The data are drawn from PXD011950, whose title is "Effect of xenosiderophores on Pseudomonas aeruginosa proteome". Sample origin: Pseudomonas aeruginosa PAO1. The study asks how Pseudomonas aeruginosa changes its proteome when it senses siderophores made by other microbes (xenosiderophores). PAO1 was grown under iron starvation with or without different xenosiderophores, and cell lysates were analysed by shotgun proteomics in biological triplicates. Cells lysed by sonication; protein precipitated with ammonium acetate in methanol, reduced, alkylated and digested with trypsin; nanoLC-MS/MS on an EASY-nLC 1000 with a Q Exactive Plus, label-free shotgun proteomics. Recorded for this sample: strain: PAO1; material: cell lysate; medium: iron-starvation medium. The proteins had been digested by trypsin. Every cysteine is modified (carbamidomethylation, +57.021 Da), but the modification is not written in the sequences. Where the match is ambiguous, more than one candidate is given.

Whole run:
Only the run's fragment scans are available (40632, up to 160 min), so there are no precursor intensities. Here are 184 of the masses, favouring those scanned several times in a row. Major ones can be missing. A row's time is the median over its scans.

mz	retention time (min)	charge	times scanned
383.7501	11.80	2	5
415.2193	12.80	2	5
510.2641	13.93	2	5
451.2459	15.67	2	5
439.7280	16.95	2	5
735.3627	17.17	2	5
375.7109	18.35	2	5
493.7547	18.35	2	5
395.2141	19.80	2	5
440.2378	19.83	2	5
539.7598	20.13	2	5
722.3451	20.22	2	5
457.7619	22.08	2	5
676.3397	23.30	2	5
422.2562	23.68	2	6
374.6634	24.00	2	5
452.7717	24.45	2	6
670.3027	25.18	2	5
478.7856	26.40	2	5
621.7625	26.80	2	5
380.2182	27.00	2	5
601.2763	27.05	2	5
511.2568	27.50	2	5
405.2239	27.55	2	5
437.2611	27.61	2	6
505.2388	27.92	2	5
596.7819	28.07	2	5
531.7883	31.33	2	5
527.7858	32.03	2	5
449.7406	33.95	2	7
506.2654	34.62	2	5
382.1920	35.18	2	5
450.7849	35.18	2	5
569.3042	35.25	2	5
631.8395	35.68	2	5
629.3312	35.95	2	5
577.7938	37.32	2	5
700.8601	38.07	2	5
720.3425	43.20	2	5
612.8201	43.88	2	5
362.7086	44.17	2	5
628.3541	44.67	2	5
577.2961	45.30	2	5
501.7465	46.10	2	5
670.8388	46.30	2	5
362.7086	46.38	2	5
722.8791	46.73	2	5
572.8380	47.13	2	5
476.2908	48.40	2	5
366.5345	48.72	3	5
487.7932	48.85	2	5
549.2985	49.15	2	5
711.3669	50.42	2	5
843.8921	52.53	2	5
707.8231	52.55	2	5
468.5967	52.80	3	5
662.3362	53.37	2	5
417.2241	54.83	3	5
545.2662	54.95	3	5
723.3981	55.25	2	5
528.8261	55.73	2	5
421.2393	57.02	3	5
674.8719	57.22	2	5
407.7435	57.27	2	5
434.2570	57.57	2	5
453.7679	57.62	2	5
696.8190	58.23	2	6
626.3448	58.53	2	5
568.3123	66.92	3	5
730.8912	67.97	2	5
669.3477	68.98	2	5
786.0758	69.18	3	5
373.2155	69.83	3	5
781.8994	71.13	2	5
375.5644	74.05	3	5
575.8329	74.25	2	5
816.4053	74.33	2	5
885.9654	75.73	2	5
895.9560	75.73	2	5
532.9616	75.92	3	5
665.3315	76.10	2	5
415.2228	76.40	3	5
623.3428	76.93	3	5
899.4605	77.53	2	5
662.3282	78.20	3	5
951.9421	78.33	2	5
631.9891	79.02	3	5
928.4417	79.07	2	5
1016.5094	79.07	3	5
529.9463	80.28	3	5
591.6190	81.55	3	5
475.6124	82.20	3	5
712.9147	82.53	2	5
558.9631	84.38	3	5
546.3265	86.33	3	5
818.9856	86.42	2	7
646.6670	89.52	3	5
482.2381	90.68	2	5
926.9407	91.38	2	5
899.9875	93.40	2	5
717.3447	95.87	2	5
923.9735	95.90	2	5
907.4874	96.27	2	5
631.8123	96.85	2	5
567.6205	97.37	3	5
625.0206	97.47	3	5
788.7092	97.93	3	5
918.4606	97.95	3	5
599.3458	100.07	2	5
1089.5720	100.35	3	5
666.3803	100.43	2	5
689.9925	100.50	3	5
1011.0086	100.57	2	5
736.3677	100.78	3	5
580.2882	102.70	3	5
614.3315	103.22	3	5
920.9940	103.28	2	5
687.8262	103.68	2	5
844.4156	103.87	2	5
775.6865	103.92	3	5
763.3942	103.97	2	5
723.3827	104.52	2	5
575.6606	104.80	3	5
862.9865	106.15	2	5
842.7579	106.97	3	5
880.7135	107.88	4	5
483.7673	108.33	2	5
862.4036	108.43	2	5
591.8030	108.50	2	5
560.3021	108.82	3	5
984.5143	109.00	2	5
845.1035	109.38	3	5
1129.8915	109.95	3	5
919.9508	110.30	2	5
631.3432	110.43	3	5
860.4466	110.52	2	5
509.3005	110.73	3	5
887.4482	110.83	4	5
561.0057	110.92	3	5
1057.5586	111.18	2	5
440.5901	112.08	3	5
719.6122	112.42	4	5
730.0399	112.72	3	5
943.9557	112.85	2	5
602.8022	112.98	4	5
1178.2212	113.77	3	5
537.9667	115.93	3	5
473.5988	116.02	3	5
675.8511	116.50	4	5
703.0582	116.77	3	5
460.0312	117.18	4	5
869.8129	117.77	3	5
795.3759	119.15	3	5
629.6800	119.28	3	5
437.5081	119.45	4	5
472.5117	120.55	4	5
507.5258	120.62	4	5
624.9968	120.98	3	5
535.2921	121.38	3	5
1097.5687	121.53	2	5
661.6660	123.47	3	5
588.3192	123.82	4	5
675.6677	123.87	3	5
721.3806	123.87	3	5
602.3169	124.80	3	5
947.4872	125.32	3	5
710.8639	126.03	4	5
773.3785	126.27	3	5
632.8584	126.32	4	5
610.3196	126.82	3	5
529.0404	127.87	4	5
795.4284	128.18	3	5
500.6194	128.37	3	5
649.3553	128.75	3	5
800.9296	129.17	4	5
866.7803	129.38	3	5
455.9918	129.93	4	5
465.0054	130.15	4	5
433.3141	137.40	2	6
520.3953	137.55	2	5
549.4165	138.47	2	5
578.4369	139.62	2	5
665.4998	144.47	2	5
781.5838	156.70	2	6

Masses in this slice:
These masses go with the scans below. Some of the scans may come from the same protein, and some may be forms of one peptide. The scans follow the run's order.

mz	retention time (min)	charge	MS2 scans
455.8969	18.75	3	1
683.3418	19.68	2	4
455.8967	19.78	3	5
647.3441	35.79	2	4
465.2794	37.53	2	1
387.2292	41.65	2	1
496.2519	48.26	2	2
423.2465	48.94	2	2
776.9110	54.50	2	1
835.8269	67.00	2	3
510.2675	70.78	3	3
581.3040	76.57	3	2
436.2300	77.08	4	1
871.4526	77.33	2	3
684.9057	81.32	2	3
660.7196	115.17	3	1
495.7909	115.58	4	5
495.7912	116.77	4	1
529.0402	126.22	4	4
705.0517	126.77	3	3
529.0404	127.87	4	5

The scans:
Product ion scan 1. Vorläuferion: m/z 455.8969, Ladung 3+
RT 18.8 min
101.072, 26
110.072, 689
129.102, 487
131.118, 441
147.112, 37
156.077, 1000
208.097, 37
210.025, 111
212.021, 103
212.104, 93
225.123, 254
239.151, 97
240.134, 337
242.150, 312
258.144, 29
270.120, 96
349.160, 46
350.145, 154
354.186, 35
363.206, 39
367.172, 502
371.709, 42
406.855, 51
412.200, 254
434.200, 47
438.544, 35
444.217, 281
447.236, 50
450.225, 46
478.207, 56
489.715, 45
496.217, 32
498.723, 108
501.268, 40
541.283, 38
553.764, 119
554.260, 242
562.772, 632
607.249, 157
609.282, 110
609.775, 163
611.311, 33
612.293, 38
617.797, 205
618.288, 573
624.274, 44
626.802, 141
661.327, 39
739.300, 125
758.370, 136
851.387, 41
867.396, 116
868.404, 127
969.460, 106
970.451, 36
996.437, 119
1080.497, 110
Sequence: IQKEKDQEPNH - 99%
Source protein: Translational regulator CsrA (csrA, O69078)
Annotation: 156.077 -> y1, 110.072 -> immonium H, 562.772 -> y9^2, 618.288 -> y10-NH3^2, 367.172 -> y3, 240.134 -> int KE-H2O, 242.150 -> b2, 225.123 -> b2-NH3, 554.260 -> y9-NH3^2, 617.797 -> y10-H2O^2, 607.249 -> y5-NH3, 350.145 -> y3-NH3, 626.802 -> y10^2, 868.404 -> y7 13C, 739.300 -> y6, 553.764 -> y9-H2O^2, 996.437 -> y8, 867.396 -> y7, 498.723 -> y8^2, 270.120 -> y2, 212.104 -> int PN, 478.207 -> y4-H2O, 434.200 -> y7^2, 349.160 -> y3-H2O, 450.225 -> p-NH3^3, 489.715 -> y8-H2O^2, 624.274 -> y5, 371.709 -> b6^2, 501.268 -> int KEKD, 496.217 -> y4, 258.144 -> int KE, 101.072 -> immonium Q

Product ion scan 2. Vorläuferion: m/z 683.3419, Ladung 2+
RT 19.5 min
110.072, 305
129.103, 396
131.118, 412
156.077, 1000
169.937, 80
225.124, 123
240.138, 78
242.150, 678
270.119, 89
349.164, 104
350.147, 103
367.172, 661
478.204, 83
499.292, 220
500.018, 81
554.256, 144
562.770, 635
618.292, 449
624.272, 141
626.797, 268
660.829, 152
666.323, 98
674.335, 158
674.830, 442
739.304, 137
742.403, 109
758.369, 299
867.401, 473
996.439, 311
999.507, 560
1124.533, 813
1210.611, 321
The same neutral mass as scan 1, at another charge. Recurring here: that scan's y2, y3, y5, y6, y7, y8, y9^2 and y10^2.
Sequence: IQKEKDQEPNH - 99%
Source protein: Translational regulator CsrA (csrA, O69078)
Annotation: 156.077 -> y1, 1124.533 -> y9, 242.150 -> b2, 367.172 -> y3, 562.770 -> y9^2, 999.507 -> b8, 867.401 -> y7, 618.292 -> y10-NH3^2, 674.830 -> p-NH3^2, 1210.611 -> b10, 996.439 -> y8, 110.072 -> immonium H, 626.797 -> y10^2, 499.292 -> b4, 674.335 -> p-H2O^2, 554.256 -> y9-NH3^2, 624.272 -> y5, 739.304 -> y6, 225.124 -> b2-NH3, 742.403 -> b6, 349.164 -> y3-H2O, 350.147 -> y3-NH3, 270.119 -> y2, 478.204 -> y4-H2O

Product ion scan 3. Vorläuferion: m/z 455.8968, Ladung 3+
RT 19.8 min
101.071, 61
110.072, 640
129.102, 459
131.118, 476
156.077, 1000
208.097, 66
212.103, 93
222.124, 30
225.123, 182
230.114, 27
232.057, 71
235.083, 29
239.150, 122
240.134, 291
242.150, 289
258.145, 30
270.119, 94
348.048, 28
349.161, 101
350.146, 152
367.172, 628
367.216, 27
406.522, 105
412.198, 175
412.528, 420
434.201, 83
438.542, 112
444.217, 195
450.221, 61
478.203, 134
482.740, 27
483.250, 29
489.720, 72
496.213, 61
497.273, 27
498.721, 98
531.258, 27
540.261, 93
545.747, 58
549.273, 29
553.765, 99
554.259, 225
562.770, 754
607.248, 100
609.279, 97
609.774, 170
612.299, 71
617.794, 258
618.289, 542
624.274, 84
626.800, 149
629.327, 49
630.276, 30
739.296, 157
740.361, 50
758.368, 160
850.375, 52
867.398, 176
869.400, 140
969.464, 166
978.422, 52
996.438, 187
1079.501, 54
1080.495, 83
The same precursor as scan 1. Recurring here: scan 1's y5, y6, y7, y7^2, y8, y8^2, y9^2 and y10^2.
Sequence: IQKEKDQEPNH - 99%
Source protein: Translational regulator CsrA (csrA, O69078)
Annotation: 156.077 -> y1, 562.770 -> y9^2, 110.072 -> immonium H, 367.172 -> y3, 618.289 -> y10-NH3^2, 240.134 -> int KE-H2O, 242.150 -> b2, 617.794 -> y10-H2O^2, 554.259 -> y9-NH3^2, 996.438 -> y8, 225.123 -> b2-NH3, 867.398 -> y7, 739.296 -> y6, 350.146 -> y3-NH3, 626.800 -> y10^2, 478.203 -> y4-H2O, 349.161 -> y3-H2O, 607.248 -> y5-NH3, 553.765 -> y9-H2O^2, 498.721 -> y8^2, 270.119 -> y2, 212.103 -> int PN, 624.274 -> y5, 434.201 -> y7^2, 489.720 -> y8-H2O^2, 101.071 -> immonium Q, 496.213 -> y4, 450.221 -> p-NH3^3, 850.375 -> y7-NH3, 978.422 -> y8-H2O, 258.145 -> int KE

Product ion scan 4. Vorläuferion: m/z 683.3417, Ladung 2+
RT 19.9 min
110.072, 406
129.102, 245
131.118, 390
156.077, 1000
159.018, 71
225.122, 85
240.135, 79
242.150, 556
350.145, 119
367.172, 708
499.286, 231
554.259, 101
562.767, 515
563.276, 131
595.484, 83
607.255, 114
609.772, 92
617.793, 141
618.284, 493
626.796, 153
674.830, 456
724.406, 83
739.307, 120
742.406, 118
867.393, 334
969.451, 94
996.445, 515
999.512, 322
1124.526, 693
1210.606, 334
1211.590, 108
Same neutral mass as scan 1, at another charge. The peaks in common include scan 1's b2, y1, y3, y6, y7, y8, y9^2 and y10^2.
Sequence: IQKEKDQEPNH - 99%
Source protein: Translational regulator CsrA (csrA, O69078)
Annotation: 156.077 -> y1, 367.172 -> y3, 1124.526 -> y9, 242.150 -> b2, 562.767 -> y9^2, 996.445 -> y8, 618.284 -> y10-NH3^2, 674.830 -> p-NH3^2, 110.072 -> immonium H, 867.393 -> y7, 1210.606 -> b10, 999.512 -> b8, 499.286 -> b4, 626.796 -> y10^2, 617.793 -> y10-H2O^2, 739.307 -> y6, 350.145 -> y3-NH3, 742.406 -> b6, 607.255 -> y5-NH3, 554.259 -> y9-NH3^2, 225.122 -> b2-NH3, 724.406 -> b6-H2O

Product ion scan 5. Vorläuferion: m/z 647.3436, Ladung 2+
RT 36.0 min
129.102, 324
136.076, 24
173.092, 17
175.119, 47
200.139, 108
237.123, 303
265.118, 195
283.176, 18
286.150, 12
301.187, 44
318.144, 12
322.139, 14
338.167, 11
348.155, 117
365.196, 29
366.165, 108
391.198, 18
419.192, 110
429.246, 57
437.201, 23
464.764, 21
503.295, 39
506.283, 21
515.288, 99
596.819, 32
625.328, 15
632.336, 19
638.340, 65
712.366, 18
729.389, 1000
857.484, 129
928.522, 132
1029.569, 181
Sequence: TYTAKPETVQR - 99%
Source protein: Large ribosomal subunit protein uL13 (rplM, Q9HVY2)
Annotation: 729.389 -> y6, 237.123 -> a2, 265.118 -> b2, 1029.569 -> y9, 928.522 -> y8, 857.484 -> y7, 348.155 -> b3-H2O, 419.192 -> b4-H2O, 200.139 -> int AK, 366.165 -> b3, 515.288 -> y9^2, 638.340 -> p-H2O^2, 429.246 -> y7^2, 175.119 -> y1, 301.187 -> int TAK, 503.295 -> y4, 596.819 -> y10^2, 365.196 -> y6^2, 136.076 -> immonium Y, 437.201 -> b4, 506.283 -> y9-H2O^2, 464.764 -> y8^2, 632.336 -> y5, 712.366 -> y6-NH3, 283.176 -> int TAK-H2O, 173.092 -> int TA, 286.150 -> y2-NH3

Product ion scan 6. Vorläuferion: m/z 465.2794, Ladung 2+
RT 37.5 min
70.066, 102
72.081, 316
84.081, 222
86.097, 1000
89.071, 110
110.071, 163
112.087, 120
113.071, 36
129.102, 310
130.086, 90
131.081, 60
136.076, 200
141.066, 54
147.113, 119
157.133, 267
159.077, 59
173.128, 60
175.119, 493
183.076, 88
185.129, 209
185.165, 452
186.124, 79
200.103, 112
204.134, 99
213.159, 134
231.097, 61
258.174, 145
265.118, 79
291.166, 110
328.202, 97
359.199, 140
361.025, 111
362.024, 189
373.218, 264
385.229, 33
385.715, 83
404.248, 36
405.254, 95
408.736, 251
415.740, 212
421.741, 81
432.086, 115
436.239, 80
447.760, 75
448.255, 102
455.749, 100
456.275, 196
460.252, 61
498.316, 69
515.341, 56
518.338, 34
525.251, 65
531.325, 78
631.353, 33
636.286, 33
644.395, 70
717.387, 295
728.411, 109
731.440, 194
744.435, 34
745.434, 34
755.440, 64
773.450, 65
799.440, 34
Sequence: LATEIARR - 98%
Source protein: Large ribosomal subunit protein uL13 (rplM, Q9HVY2)
Annotation: 86.097 -> immonium L/I, 175.119 -> y1, 157.133 -> a2, 373.218 -> y6^2, 408.736 -> y7^2, 185.129 -> b2, 456.275 -> p-H2O^2, 258.174 -> y4^2, 112.087 -> immonium R-NH3, 728.411 -> y6-NH3, 498.316 -> y4-NH3, 755.440 -> b7, 515.341 -> y4, 799.440 -> y7-NH3, 745.434 -> y6, 385.229 -> y3-NH3

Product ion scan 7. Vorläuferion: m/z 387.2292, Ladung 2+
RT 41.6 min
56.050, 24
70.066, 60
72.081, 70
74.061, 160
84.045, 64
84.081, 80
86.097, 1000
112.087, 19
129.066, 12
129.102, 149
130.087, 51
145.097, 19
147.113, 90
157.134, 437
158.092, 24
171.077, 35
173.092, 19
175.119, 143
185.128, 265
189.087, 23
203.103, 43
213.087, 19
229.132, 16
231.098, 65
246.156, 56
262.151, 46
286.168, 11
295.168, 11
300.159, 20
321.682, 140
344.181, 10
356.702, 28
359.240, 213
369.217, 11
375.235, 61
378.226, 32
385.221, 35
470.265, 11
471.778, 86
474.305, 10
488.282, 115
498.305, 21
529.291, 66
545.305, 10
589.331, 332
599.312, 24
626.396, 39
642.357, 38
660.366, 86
Compared with scan 6, this peptide measures about 156.10 Da lighter. Shared peaks include scan 6's b2 and y1. Moved by the same mass, divided by the ion's charge: scan 6's y4 to 359.240 (y3 here), y6 to 589.331 (y5 here), y6^2 to 295.168 (y5^2 here).
Sequence: LATEIAR - 99%
Source protein: Large ribosomal subunit protein uL13 (rplM, Q9HVY2)
Annotation: 86.097 -> immonium L/I, 157.134 -> a2, 589.331 -> y5, 185.128 -> b2, 359.240 -> y3, 74.061 -> immonium T, 175.119 -> y1, 321.682 -> y6-H2O^2, 488.282 -> y4, 660.366 -> y6, 231.098 -> int TE, 84.045 -> immonium E-H2O, 246.156 -> y2, 203.103 -> int TE-CO, 642.357 -> y6-H2O, 378.226 -> p-H2O^2, 158.092 -> y1-NH3, 145.097 -> int AT-CO, 112.087 -> immonium R-NH3, 173.092 -> int AT, 213.087 -> int TE-H2O, 229.132 -> y2-NH3, 295.168 -> y5^2, 344.181 -> int TEI

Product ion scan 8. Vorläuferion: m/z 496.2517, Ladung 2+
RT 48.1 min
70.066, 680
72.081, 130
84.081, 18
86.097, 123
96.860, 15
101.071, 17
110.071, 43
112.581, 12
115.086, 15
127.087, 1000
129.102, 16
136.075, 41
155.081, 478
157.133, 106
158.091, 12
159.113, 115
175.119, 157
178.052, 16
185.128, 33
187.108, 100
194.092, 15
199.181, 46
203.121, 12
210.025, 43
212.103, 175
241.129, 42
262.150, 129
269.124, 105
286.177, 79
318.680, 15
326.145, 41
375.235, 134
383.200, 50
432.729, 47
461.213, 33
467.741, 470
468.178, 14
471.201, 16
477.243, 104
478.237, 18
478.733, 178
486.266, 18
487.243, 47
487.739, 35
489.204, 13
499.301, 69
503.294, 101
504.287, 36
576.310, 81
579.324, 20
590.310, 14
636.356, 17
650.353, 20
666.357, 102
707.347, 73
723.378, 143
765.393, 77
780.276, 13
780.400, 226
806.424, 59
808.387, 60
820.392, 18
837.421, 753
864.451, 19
Sequence: GPGGGYQLSR - 99%
Source protein: IscR (iscR, Q9HXI7)
Annotation: 127.087 -> a2, 837.421 -> y8, 70.066 -> immonium P, 155.081 -> b2, 467.741 -> y9^2, 780.400 -> y7, 212.103 -> b3, 175.119 -> y1, 723.378 -> y6, 375.235 -> y3, 262.150 -> y2, 86.097 -> immonium L/I, 269.124 -> b4, 666.357 -> y5, 503.294 -> y4, 487.243 -> p-H2O^2, 241.129 -> a4, 326.145 -> b5, 136.075 -> immonium Y, 487.739 -> p-NH3^2, 820.392 -> y8-NH3, 486.266 -> y4-NH3, 101.071 -> immonium Q, 471.201 -> b6-H2O, 194.092 -> b3-H2O, 158.091 -> y1-NH3

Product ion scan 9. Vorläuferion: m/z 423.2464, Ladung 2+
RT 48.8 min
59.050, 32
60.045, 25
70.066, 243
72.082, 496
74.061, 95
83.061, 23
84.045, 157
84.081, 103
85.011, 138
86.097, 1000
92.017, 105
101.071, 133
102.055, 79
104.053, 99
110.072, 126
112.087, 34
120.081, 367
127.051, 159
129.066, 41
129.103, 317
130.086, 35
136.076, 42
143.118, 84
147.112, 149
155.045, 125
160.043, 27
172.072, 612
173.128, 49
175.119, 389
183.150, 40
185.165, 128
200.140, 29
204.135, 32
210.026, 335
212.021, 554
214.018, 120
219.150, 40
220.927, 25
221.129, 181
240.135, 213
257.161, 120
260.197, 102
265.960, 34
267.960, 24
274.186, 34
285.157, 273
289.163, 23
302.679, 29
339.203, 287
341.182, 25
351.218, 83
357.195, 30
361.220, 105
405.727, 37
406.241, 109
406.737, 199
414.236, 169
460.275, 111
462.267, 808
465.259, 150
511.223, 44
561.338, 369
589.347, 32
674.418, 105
Sequence: GNLVTSVR - 99%
Source protein: IscR (iscR, Q9HXI7)
Annotation: 86.097 -> immonium L/I, 462.267 -> y4, 172.072 -> b2, 72.082 -> immonium V, 175.119 -> y1, 561.338 -> y5, 285.157 -> b3, 414.236 -> p-H2O^2, 155.045 -> b2-NH3, 257.161 -> a3, 674.418 -> y6, 361.220 -> y3, 74.061 -> immonium T, 274.186 -> y2, 112.087 -> immonium R-NH3, 60.045 -> immonium S

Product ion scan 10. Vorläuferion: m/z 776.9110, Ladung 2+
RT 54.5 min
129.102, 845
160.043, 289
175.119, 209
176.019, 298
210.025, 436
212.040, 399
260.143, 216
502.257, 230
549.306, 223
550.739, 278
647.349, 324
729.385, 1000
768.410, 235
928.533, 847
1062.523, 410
Against scan 5, this peptide measures about 259.13 Da heavier. Recurring here: that scan's y1, y6 and y8.
Sequence: MKTYTAKPETVQR - 90%
Source protein: Large ribosomal subunit protein uL13 (rplM, Q9HVY2)
Annotation: 729.385 -> y6, 928.533 -> y8, 647.349 -> y11^2, 768.410 -> p-NH3^2, 260.143 -> b2, 175.119 -> y1

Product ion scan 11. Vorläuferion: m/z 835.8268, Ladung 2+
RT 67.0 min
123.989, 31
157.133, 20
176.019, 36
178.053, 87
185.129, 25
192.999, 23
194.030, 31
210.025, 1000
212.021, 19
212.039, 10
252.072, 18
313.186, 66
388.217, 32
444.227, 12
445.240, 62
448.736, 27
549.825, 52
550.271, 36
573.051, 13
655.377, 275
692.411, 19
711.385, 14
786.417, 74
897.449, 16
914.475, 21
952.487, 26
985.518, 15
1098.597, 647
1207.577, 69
Sequence: no confident match

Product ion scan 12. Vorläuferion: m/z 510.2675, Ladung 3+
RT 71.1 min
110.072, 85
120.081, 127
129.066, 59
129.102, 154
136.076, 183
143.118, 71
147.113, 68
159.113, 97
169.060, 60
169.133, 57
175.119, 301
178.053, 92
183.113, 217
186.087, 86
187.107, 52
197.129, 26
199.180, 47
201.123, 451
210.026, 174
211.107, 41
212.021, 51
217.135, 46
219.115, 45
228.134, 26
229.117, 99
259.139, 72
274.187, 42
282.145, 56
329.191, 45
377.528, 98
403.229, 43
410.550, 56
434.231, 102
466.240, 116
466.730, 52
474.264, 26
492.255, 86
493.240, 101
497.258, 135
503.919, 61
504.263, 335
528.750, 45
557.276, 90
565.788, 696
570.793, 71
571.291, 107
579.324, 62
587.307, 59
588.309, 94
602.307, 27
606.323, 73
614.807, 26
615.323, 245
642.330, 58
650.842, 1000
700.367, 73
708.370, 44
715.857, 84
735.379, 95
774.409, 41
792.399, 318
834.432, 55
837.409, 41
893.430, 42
Sequence: EVAVHREEIYQR - 99%
Source protein: Translational regulator CsrA (csrA, O69078)
Annotation: 650.842 -> y10^2, 565.788 -> y8^2, 201.123 -> a2, 504.263 -> p-H2O^3, 175.119 -> y1, 615.323 -> y9^2, 136.076 -> immonium Y, 497.258 -> y7^2, 466.240 -> y3, 434.231 -> y10^3, 229.117 -> b2, 557.276 -> y8-NH3^2, 110.072 -> immonium H, 606.323 -> y9-H2O^2, 579.324 -> y4, 642.330 -> y10-NH3^2, 410.550 -> y9^3, 282.145 -> b3-H2O, 466.730 -> b8-H2O^2, 708.370 -> y5, 211.107 -> b2-H2O, 837.409 -> y6

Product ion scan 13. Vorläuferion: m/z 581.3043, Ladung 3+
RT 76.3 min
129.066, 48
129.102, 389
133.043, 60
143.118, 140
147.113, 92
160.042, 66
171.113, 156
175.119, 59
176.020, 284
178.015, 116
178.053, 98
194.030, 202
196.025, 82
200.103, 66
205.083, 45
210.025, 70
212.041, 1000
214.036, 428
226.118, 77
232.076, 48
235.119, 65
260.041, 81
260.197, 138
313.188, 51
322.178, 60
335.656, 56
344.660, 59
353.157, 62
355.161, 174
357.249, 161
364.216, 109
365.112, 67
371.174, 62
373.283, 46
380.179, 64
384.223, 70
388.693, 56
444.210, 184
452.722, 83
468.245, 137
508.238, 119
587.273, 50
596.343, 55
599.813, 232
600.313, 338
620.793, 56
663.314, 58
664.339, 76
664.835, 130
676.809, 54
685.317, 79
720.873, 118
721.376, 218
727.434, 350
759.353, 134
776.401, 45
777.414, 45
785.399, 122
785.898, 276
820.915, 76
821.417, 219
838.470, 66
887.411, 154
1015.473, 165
Sequence: GASHPHTAQQPQELKI - 99%
Source protein: Large ribosomal subunit protein uL13 (rplM, Q9HVY2)
Annotation: 727.434 -> y6, 444.210 -> b9^2, 355.161 -> int PQE, 1015.473 -> b10, 887.411 -> b9, 260.197 -> y2, 468.245 -> int PQEL, 759.353 -> b8, 508.238 -> b10^2, 364.216 -> y6^2, 685.317 -> b13^2, 838.470 -> y7-NH3, 380.179 -> b8^2, 353.157 -> b4, 371.174 -> b8-H2O^2, 344.660 -> b7^2, 620.793 -> b12^2, 335.656 -> b7-H2O^2, 596.343 -> int PQELK, 676.809 -> b13-NH3^2, 587.273 -> b6, 129.066 -> b2, 373.283 -> y3

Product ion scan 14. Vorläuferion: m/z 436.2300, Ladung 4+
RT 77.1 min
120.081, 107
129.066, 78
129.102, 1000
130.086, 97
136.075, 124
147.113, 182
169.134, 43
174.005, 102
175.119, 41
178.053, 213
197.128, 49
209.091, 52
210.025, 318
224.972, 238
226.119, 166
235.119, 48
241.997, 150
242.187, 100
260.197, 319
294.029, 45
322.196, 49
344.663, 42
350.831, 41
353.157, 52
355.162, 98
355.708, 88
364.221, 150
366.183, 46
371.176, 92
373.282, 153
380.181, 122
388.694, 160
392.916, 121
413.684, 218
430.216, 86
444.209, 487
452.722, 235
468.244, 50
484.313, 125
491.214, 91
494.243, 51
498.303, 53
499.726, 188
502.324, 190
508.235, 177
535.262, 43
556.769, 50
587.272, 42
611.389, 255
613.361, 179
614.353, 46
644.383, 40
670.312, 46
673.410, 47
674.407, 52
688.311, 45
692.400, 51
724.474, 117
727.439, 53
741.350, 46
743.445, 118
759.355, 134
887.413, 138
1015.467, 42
Same neutral mass as scan 13, in a different charge state. The peaks in common include scan 13's b9, b9^2, b10, b10^2, y2, y3, y6 and y6^2.
Sequence: GASHPHTAQQPQELKI - 99%
Source protein: Large ribosomal subunit protein uL13 (rplM, Q9HVY2)
Annotation: 444.209 -> b9^2, 260.197 -> y2, 502.324 -> y4, 499.726 -> b10-NH3^2, 613.361 -> y5-NH3, 508.235 -> b10^2, 373.282 -> y3, 364.221 -> y6^2, 887.413 -> b9, 759.355 -> b8, 484.313 -> y4-H2O, 380.181 -> b8^2, 242.187 -> y2-H2O, 355.162 -> int PQE, 371.176 -> b8-H2O^2, 355.708 -> y6-NH3^2, 129.066 -> b2, 727.439 -> y6, 353.157 -> b4, 468.244 -> int PQEL, 556.769 -> b11^2, 741.350 -> b8-H2O, 670.312 -> b7-H2O, 688.311 -> b7, 535.262 -> int PHTAQ, 344.663 -> b7^2, 587.272 -> b6, 1015.467 -> b10

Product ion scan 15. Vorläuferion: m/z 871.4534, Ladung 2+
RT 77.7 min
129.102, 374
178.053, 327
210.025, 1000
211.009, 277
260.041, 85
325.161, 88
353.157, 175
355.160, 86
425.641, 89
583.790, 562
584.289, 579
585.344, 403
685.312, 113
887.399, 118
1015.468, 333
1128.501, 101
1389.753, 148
Same neutral mass as scan 13, in a different charge state. Recurring here: scan 13's b4, b9, b10 and b13^2.
Sequence: GASHPHTAQQPQELKI - 90%
Source protein: Large ribosomal subunit protein uL13 (rplM, Q9HVY2)
Annotation: 1015.468 -> b10, 353.157 -> b4, 1389.753 -> y12, 887.399 -> b9, 685.312 -> b13^2, 325.161 -> a4

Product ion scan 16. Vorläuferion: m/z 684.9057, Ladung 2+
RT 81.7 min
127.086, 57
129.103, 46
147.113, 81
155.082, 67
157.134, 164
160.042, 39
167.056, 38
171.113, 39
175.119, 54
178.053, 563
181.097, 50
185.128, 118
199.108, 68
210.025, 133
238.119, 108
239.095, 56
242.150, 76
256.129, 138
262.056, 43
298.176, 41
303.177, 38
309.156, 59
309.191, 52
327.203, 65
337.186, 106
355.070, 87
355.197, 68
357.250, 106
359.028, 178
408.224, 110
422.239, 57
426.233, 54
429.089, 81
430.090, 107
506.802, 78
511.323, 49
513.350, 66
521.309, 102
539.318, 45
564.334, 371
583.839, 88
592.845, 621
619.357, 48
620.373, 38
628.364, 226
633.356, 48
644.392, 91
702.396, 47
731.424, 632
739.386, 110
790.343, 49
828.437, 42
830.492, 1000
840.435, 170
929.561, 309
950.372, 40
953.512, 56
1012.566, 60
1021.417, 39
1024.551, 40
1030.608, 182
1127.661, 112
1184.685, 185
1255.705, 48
Sequence: LAGPTVVSMRPLK - 99%
Source protein: Putative hydro-lyase PA2116 (PA2116, Q9I1Z9) (or a close relative)
Annotation: 830.492 -> y7, 731.424 -> y6, 592.845 -> y11^2, 564.334 -> y10^2, 929.561 -> y8, 628.364 -> y12^2, 1184.685 -> y11, 1030.608 -> y9, 157.134 -> a2, 256.129 -> int GPT, 185.128 -> b2, 1127.661 -> y10, 238.119 -> int GPT-H2O, 357.250 -> y3, 521.309 -> b6-H2O, 644.392 -> y5, 583.839 -> y11-H2O^2, 147.113 -> y1, 506.802 -> y9-H2O^2, 242.150 -> b3, 355.197 -> int GPTV, 199.108 -> int PT, 155.082 -> int GP, 513.350 -> y4, 1012.566 -> b10, 127.086 -> int GP-CO, 422.239 -> b5-H2O, 181.097 -> int PT-H2O, 511.323 -> a6, 619.357 -> y12-H2O^2, 129.103 -> y1-H2O, 539.318 -> b6, 298.176 -> int PTV, 171.113 -> int PT-CO, 620.373 -> b7-H2O

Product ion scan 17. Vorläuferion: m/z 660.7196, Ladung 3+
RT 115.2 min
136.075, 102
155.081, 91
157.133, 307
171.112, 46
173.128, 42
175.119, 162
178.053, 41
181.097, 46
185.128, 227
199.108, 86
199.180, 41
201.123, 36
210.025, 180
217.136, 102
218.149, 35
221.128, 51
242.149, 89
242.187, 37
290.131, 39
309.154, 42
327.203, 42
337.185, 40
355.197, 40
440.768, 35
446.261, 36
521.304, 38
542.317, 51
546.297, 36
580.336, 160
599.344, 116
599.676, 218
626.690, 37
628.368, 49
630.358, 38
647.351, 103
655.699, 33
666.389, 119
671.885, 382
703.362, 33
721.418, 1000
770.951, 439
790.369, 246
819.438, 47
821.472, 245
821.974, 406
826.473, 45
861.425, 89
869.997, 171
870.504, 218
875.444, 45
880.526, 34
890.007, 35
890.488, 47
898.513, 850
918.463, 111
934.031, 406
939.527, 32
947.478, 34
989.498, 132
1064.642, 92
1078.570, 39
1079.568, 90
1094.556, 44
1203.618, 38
Compared with scan 16, the neutral mass is about 611.34 Da heavier. Shared peaks include that scan's b2 and b3. Shifted by that mass, divided by the ion's charge: scan 16's y10^2 to 869.997 (y16^2 here), y11^2 to 898.513 (y17^2 here), y12^2 to 934.031 (y18^2 here).
Sequence: LAGPTVVSMRPLKAAEAIR - 99%
Source protein: Putative hydro-lyase PA2116 (PA2116, Q9I1Z9) (or a close relative)
Annotation: 721.418 -> y13^2, 898.513 -> y17^2, 770.951 -> y14^2, 821.974 -> y15^2 13C, 934.031 -> y18^2, 671.885 -> y12^2, 157.133 -> a2, 821.472 -> y15^2, 185.128 -> b2, 599.676 -> y17^3 13C, 870.504 -> y16^2 13C, 869.997 -> y16^2, 175.119 -> y1, 580.336 -> y16^3, 599.344 -> y17^3, 155.081 -> int GP, 242.149 -> b3, 199.108 -> int PT, 628.368 -> y11^2, 181.097 -> int PT-H2O, 171.112 -> int PT-CO, 173.128 -> int TV-CO, 355.197 -> int GPTV, 630.358 -> y6, 521.304 -> b6-H2O, 242.187 -> int LK, 201.123 -> int TV, 890.007 -> y17-NH3^2

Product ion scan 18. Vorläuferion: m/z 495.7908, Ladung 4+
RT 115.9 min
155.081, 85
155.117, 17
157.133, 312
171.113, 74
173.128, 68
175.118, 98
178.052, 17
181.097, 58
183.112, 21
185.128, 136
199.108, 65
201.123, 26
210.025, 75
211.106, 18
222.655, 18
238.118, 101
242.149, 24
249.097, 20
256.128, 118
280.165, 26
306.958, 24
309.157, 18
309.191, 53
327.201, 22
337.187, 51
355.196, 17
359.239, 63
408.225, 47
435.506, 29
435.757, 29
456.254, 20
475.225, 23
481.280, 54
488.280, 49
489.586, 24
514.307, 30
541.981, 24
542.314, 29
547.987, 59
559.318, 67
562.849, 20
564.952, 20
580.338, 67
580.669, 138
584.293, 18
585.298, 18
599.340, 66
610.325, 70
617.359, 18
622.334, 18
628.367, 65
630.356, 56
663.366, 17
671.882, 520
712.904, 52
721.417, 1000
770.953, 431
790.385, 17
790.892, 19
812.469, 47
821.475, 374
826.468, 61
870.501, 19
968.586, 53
The same neutral mass as scan 17, in a different charge state. Recurring here: that scan's y6, y11^2, y12^2, y13^2, y14^2, y15^2, y16^3 and y17^3.
Sequence: LAGPTVVSMRPLKAAEAIR - 99%
Source protein: Putative hydro-lyase PA2116 (PA2116, Q9I1Z9) (or a close relative)
Annotation: 721.417 -> y13^2, 671.882 -> y12^2, 770.953 -> y14^2, 821.475 -> y15^2, 157.133 -> a2, 580.669 -> y16^3 13C, 185.128 -> b2, 256.128 -> int GPT, 238.118 -> int GPT-H2O, 175.118 -> y1, 155.081 -> int GP, 171.113 -> int PT-CO, 173.128 -> int TV-CO, 559.318 -> y5, 580.338 -> y16^3, 599.340 -> y17^3, 199.108 -> int PT, 628.367 -> y11^2, 359.239 -> y3, 547.987 -> y15^3, 181.097 -> int PT-H2O, 630.356 -> y6, 481.280 -> y13^3, 968.586 -> y9, 712.904 -> y13-NH3^2, 488.280 -> y4, 812.469 -> y15-H2O^2, 514.307 -> y14^3, 435.506 -> y16^4, 435.757 -> y16^4 13C, 280.165 -> y5^2, 201.123 -> int TV, 242.149 -> b3, 183.112 -> int TV-H2O, 562.849 -> y10^2, 355.196 -> int GPTV, 663.366 -> y12-NH3^2

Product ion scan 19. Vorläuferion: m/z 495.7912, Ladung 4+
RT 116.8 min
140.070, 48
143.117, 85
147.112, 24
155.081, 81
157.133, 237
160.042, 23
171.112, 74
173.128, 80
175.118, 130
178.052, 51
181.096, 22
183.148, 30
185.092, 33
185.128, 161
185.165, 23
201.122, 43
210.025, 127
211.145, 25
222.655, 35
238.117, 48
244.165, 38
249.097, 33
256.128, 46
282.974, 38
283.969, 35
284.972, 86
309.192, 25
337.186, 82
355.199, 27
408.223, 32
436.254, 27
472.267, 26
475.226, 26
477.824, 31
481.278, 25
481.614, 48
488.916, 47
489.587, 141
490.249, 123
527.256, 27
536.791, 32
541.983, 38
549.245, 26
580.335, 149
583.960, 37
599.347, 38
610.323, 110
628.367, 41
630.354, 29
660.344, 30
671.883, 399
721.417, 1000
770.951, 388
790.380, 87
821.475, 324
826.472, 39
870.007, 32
Same neutral mass as scan 17, at another charge, but 2 min later. Recurring here: scan 17's y11^2, y12^2, y13^2, y14^2, y15^2, y16^2, y16^3 and y17^3.
Sequence: LAGPTVVSMRPLKAAEAIR - 99%
Source protein: Putative hydro-lyase PA2116 (PA2116, Q9I1Z9) (or a close relative)
Annotation: 721.417 -> y13^2, 671.883 -> y12^2, 770.951 -> y14^2, 821.475 -> y15^2, 157.133 -> a2, 185.128 -> b2, 580.335 -> y16^3, 175.118 -> y1, 155.081 -> int GP, 173.128 -> int TV-CO, 238.117 -> int GPT-H2O, 256.128 -> int GPT, 201.122 -> int TV, 628.367 -> y11^2, 599.347 -> y17^3, 870.007 -> y16^2, 183.148 -> int PL-CO, 630.354 -> y6, 355.199 -> int GPTV, 211.145 -> int PL, 481.278 -> y13^3

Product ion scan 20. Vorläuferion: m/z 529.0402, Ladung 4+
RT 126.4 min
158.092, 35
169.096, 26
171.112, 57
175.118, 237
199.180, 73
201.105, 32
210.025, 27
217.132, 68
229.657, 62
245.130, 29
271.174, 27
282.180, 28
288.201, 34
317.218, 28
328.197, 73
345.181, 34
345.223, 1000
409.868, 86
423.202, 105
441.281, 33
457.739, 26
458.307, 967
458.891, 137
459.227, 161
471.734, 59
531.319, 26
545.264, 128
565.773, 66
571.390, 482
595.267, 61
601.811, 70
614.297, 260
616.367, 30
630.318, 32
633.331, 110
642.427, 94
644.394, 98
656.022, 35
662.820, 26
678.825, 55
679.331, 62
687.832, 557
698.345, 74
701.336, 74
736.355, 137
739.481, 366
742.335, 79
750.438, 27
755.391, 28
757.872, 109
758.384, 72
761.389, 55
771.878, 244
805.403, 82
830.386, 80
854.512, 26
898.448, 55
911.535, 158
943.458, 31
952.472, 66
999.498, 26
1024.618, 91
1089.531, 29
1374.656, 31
Sequence: FPMTHGAPLHLGDPALIGIR - 99%
Source protein: Putative hydro-lyase PA2116 (PA2116, Q9I1Z9) (or a close relative)
Annotation: 345.223 -> y3, 458.307 -> y4, 687.832 -> b13^2, 571.390 -> y5, 739.481 -> y7, 771.878 -> b15^2, 175.118 -> y1, 459.227 -> b13^3 13C, 911.535 -> y9, 458.891 -> b13^3, 736.355 -> b14^2, 545.264 -> b10^2, 633.331 -> int PLHLGD, 642.427 -> y6, 1024.618 -> y10, 742.335 -> b7, 328.197 -> y3-NH3, 601.811 -> b11^2, 217.132 -> a2, 952.472 -> b9, 679.331 -> b13-H2O^2 13C, 229.657 -> y4^2, 595.267 -> int PMTHGA, 171.112 -> int LG, 678.825 -> b13-H2O^2, 656.022 -> y19^3, 158.092 -> y1-NH3, 288.201 -> y2, 441.281 -> y4-NH3, 630.318 -> b12^2, 1374.656 -> b13, 245.130 -> b2, 1089.531 -> b10, 282.180 -> int APL, 750.438 -> y15^2, 271.174 -> y2-NH3, 169.096 -> int AP, 854.512 -> y8

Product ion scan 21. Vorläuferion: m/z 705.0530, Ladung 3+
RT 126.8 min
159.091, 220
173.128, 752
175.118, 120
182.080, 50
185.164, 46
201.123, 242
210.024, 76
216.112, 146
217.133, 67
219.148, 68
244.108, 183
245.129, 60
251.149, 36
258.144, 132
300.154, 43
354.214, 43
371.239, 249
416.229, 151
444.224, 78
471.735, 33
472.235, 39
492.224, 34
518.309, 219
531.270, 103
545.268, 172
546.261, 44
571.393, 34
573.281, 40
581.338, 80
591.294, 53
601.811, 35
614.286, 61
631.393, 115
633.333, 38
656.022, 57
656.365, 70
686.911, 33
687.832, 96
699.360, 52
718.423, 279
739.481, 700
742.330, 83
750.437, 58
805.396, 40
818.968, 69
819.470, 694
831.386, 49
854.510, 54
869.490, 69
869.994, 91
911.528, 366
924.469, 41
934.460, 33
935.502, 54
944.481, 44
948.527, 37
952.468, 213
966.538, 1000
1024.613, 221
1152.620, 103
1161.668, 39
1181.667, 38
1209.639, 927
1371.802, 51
The same neutral mass as scan 20, at another charge and at about the same time. Shared peaks include that scan's y1, y5, y7, y8, y9, y10, y15^2 and y19^3.
Sequence: FPMTHGAPLHLGDPALIGIR - 99%
Source protein: Putative hydro-lyase PA2116 (PA2116, Q9I1Z9) (or a close relative)
Annotation: 739.481 -> y7, 911.528 -> y9, 1024.613 -> y10, 518.309 -> int PLHLG, 952.468 -> b9, 545.268 -> b10^2, 175.118 -> y1, 687.832 -> b13^2, 869.994 -> y17^2 13C, 742.330 -> b7, 581.338 -> y11^2, 818.968 -> y16^2, 869.490 -> y17^2, 217.133 -> a2, 245.129 -> b2, 750.437 -> y15^2, 656.022 -> y19^3, 854.510 -> y8, 1371.802 -> y13, 924.469 -> a9, 1161.668 -> y11, 633.333 -> int PLHLGD, 601.811 -> b11^2, 571.393 -> y5, 934.460 -> b9-H2O

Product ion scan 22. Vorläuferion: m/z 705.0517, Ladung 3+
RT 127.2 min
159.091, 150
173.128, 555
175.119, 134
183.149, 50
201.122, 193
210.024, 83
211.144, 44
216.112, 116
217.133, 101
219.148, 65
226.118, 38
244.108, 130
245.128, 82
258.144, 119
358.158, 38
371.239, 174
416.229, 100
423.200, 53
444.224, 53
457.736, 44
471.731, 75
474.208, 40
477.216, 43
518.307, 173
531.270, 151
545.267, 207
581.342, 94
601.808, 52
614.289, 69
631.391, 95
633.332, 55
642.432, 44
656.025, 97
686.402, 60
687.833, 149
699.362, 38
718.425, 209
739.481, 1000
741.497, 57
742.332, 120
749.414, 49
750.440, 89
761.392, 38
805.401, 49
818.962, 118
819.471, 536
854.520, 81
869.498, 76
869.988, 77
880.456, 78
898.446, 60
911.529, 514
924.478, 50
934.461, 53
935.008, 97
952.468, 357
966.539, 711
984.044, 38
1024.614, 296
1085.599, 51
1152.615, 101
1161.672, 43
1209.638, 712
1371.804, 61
Same neutral mass as scan 20, at another charge. Shared peaks include scan 20's b13^2, y1, y6, y7, y9, y10, y15^2 and y19^3.
Sequence: FPMTHGAPLHLGDPALIGIR - 99%
Source protein: Putative hydro-lyase PA2116 (PA2116, Q9I1Z9) (or a close relative)
Annotation: 739.481 -> y7, 911.529 -> y9, 952.468 -> b9, 1024.614 -> y10, 545.267 -> b10^2, 518.307 -> int PLHLG, 687.833 -> b13^2, 175.119 -> y1, 742.332 -> b7, 818.962 -> y16^2, 217.133 -> a2, 656.025 -> y19^3, 935.008 -> y18^2, 581.342 -> y11^2, 750.440 -> y15^2, 245.128 -> b2, 869.498 -> y17^2, 1371.804 -> y13, 686.402 -> y13^2, 633.332 -> int PLHLGD, 934.461 -> b9-H2O, 423.200 -> int HLGD, 601.808 -> b11^2, 924.478 -> a9, 183.149 -> int PL-CO, 642.432 -> y6, 211.144 -> int PL, 477.216 -> b4, 1161.672 -> y11, 226.118 -> int GAP, 358.158 -> b3-H2O

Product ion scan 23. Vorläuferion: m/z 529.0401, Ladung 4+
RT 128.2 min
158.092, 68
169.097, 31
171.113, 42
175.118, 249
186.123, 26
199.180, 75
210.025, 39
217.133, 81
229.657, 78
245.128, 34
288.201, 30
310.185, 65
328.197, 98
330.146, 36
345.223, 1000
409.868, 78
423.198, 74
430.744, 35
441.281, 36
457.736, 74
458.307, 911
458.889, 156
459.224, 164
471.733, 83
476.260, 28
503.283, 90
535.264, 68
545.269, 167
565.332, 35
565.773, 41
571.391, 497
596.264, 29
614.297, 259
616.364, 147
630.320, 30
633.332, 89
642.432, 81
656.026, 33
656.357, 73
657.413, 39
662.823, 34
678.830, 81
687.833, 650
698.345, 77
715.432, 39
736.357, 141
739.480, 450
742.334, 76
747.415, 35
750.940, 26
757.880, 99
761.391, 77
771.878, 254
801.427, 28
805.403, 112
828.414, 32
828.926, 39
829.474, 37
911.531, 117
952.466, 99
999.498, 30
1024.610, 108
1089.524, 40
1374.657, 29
Same precursor as scan 20, but 2 min later. The peaks in common include scan 20's y4, y4^2, y5, y6, y7, y9, y10 and y19^3.
Sequence: FPMTHGAPLHLGDPALIGIR - 99%
Source protein: Putative hydro-lyase PA2116 (PA2116, Q9I1Z9) (or a close relative)
Annotation: 345.223 -> y3, 458.307 -> y4, 687.833 -> b13^2, 571.391 -> y5, 739.480 -> y7, 771.878 -> b15^2, 175.118 -> y1, 545.269 -> b10^2, 459.224 -> b13^3 13C, 458.889 -> b13^3, 736.357 -> b14^2, 911.531 -> y9, 1024.610 -> y10, 952.466 -> b9, 328.197 -> y3-NH3, 633.332 -> int PLHLGD, 642.432 -> y6, 678.830 -> b13-H2O^2, 217.133 -> a2, 229.657 -> y4^2, 742.334 -> b7, 423.198 -> int HLGD, 656.357 -> y19^3 13C, 158.092 -> y1-NH3, 171.113 -> int LG, 1089.524 -> b10, 330.146 -> int PMT, 441.281 -> y4-NH3, 245.128 -> b2, 656.026 -> y19^3, 828.414 -> b16^2, 169.097 -> int AP, 288.201 -> y2, 630.320 -> b12^2, 596.264 -> b5-H2O, 1374.657 -> b13

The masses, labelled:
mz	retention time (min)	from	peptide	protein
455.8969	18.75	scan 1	IQKEKDQEPNH	csrA
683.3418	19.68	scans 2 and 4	IQKEKDQEPNH	csrA
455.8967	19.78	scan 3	IQKEKDQEPNH	csrA
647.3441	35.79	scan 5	TYTAKPETVQR	rplM
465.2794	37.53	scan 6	LATEIARR	rplM
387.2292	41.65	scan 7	LATEIAR	rplM
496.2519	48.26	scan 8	GPGGGYQLSR	iscR
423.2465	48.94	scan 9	GNLVTSVR	iscR
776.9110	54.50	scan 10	MKTYTAKPETVQR	rplM
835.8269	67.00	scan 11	unassigned	-
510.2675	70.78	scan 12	EVAVHREEIYQR	csrA
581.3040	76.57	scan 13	GASHPHTAQQPQELKI	rplM
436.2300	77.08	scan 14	GASHPHTAQQPQELKI	rplM
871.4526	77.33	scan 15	GASHPHTAQQPQELKI	rplM
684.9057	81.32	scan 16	LAGPTVVSMRPLK	PA2116 (or a close relative)
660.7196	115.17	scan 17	LAGPTVVSMRPLKAAEAIR	PA2116 (or a close relative)
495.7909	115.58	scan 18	LAGPTVVSMRPLKAAEAIR	PA2116 (or a close relative)
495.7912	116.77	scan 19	LAGPTVVSMRPLKAAEAIR	PA2116 (or a close relative)
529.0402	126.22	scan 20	FPMTHGAPLHLGDPALIGIR	PA2116 (or a close relative)
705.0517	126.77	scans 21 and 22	FPMTHGAPLHLGDPALIGIR	PA2116 (or a close relative)
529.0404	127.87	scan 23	FPMTHGAPLHLGDPALIGIR	PA2116 (or a close relative)

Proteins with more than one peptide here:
- Scans 1, 2, 3, 4 and 12: 2 peptides of Translational regulator CsrA (csrA, O69078). These scans cover residues 39-61 of its 61 residues.
- Scans 5, 6, 7, 10, 13, 14 and 15: 5 peptides of Large ribosomal subunit protein uL13 (rplM, Q9HVY2). These scans cover residues 1-13, 28-35 and 127-142 of its 142 residues.
- Scans 8 and 9: 2 peptides of IscR (iscR, Q9HXI7). These scans cover residues 52-69 of its 163 residues.
- Scans 16, 17, 18, 19, 20, 21, 22 and 23: 3 peptides of Putative hydro-lyase PA2116 (PA2116, Q9I1Z9). These scans cover residues 162-180 and 188-207 of its 265 residues. Each could also come from a close relative.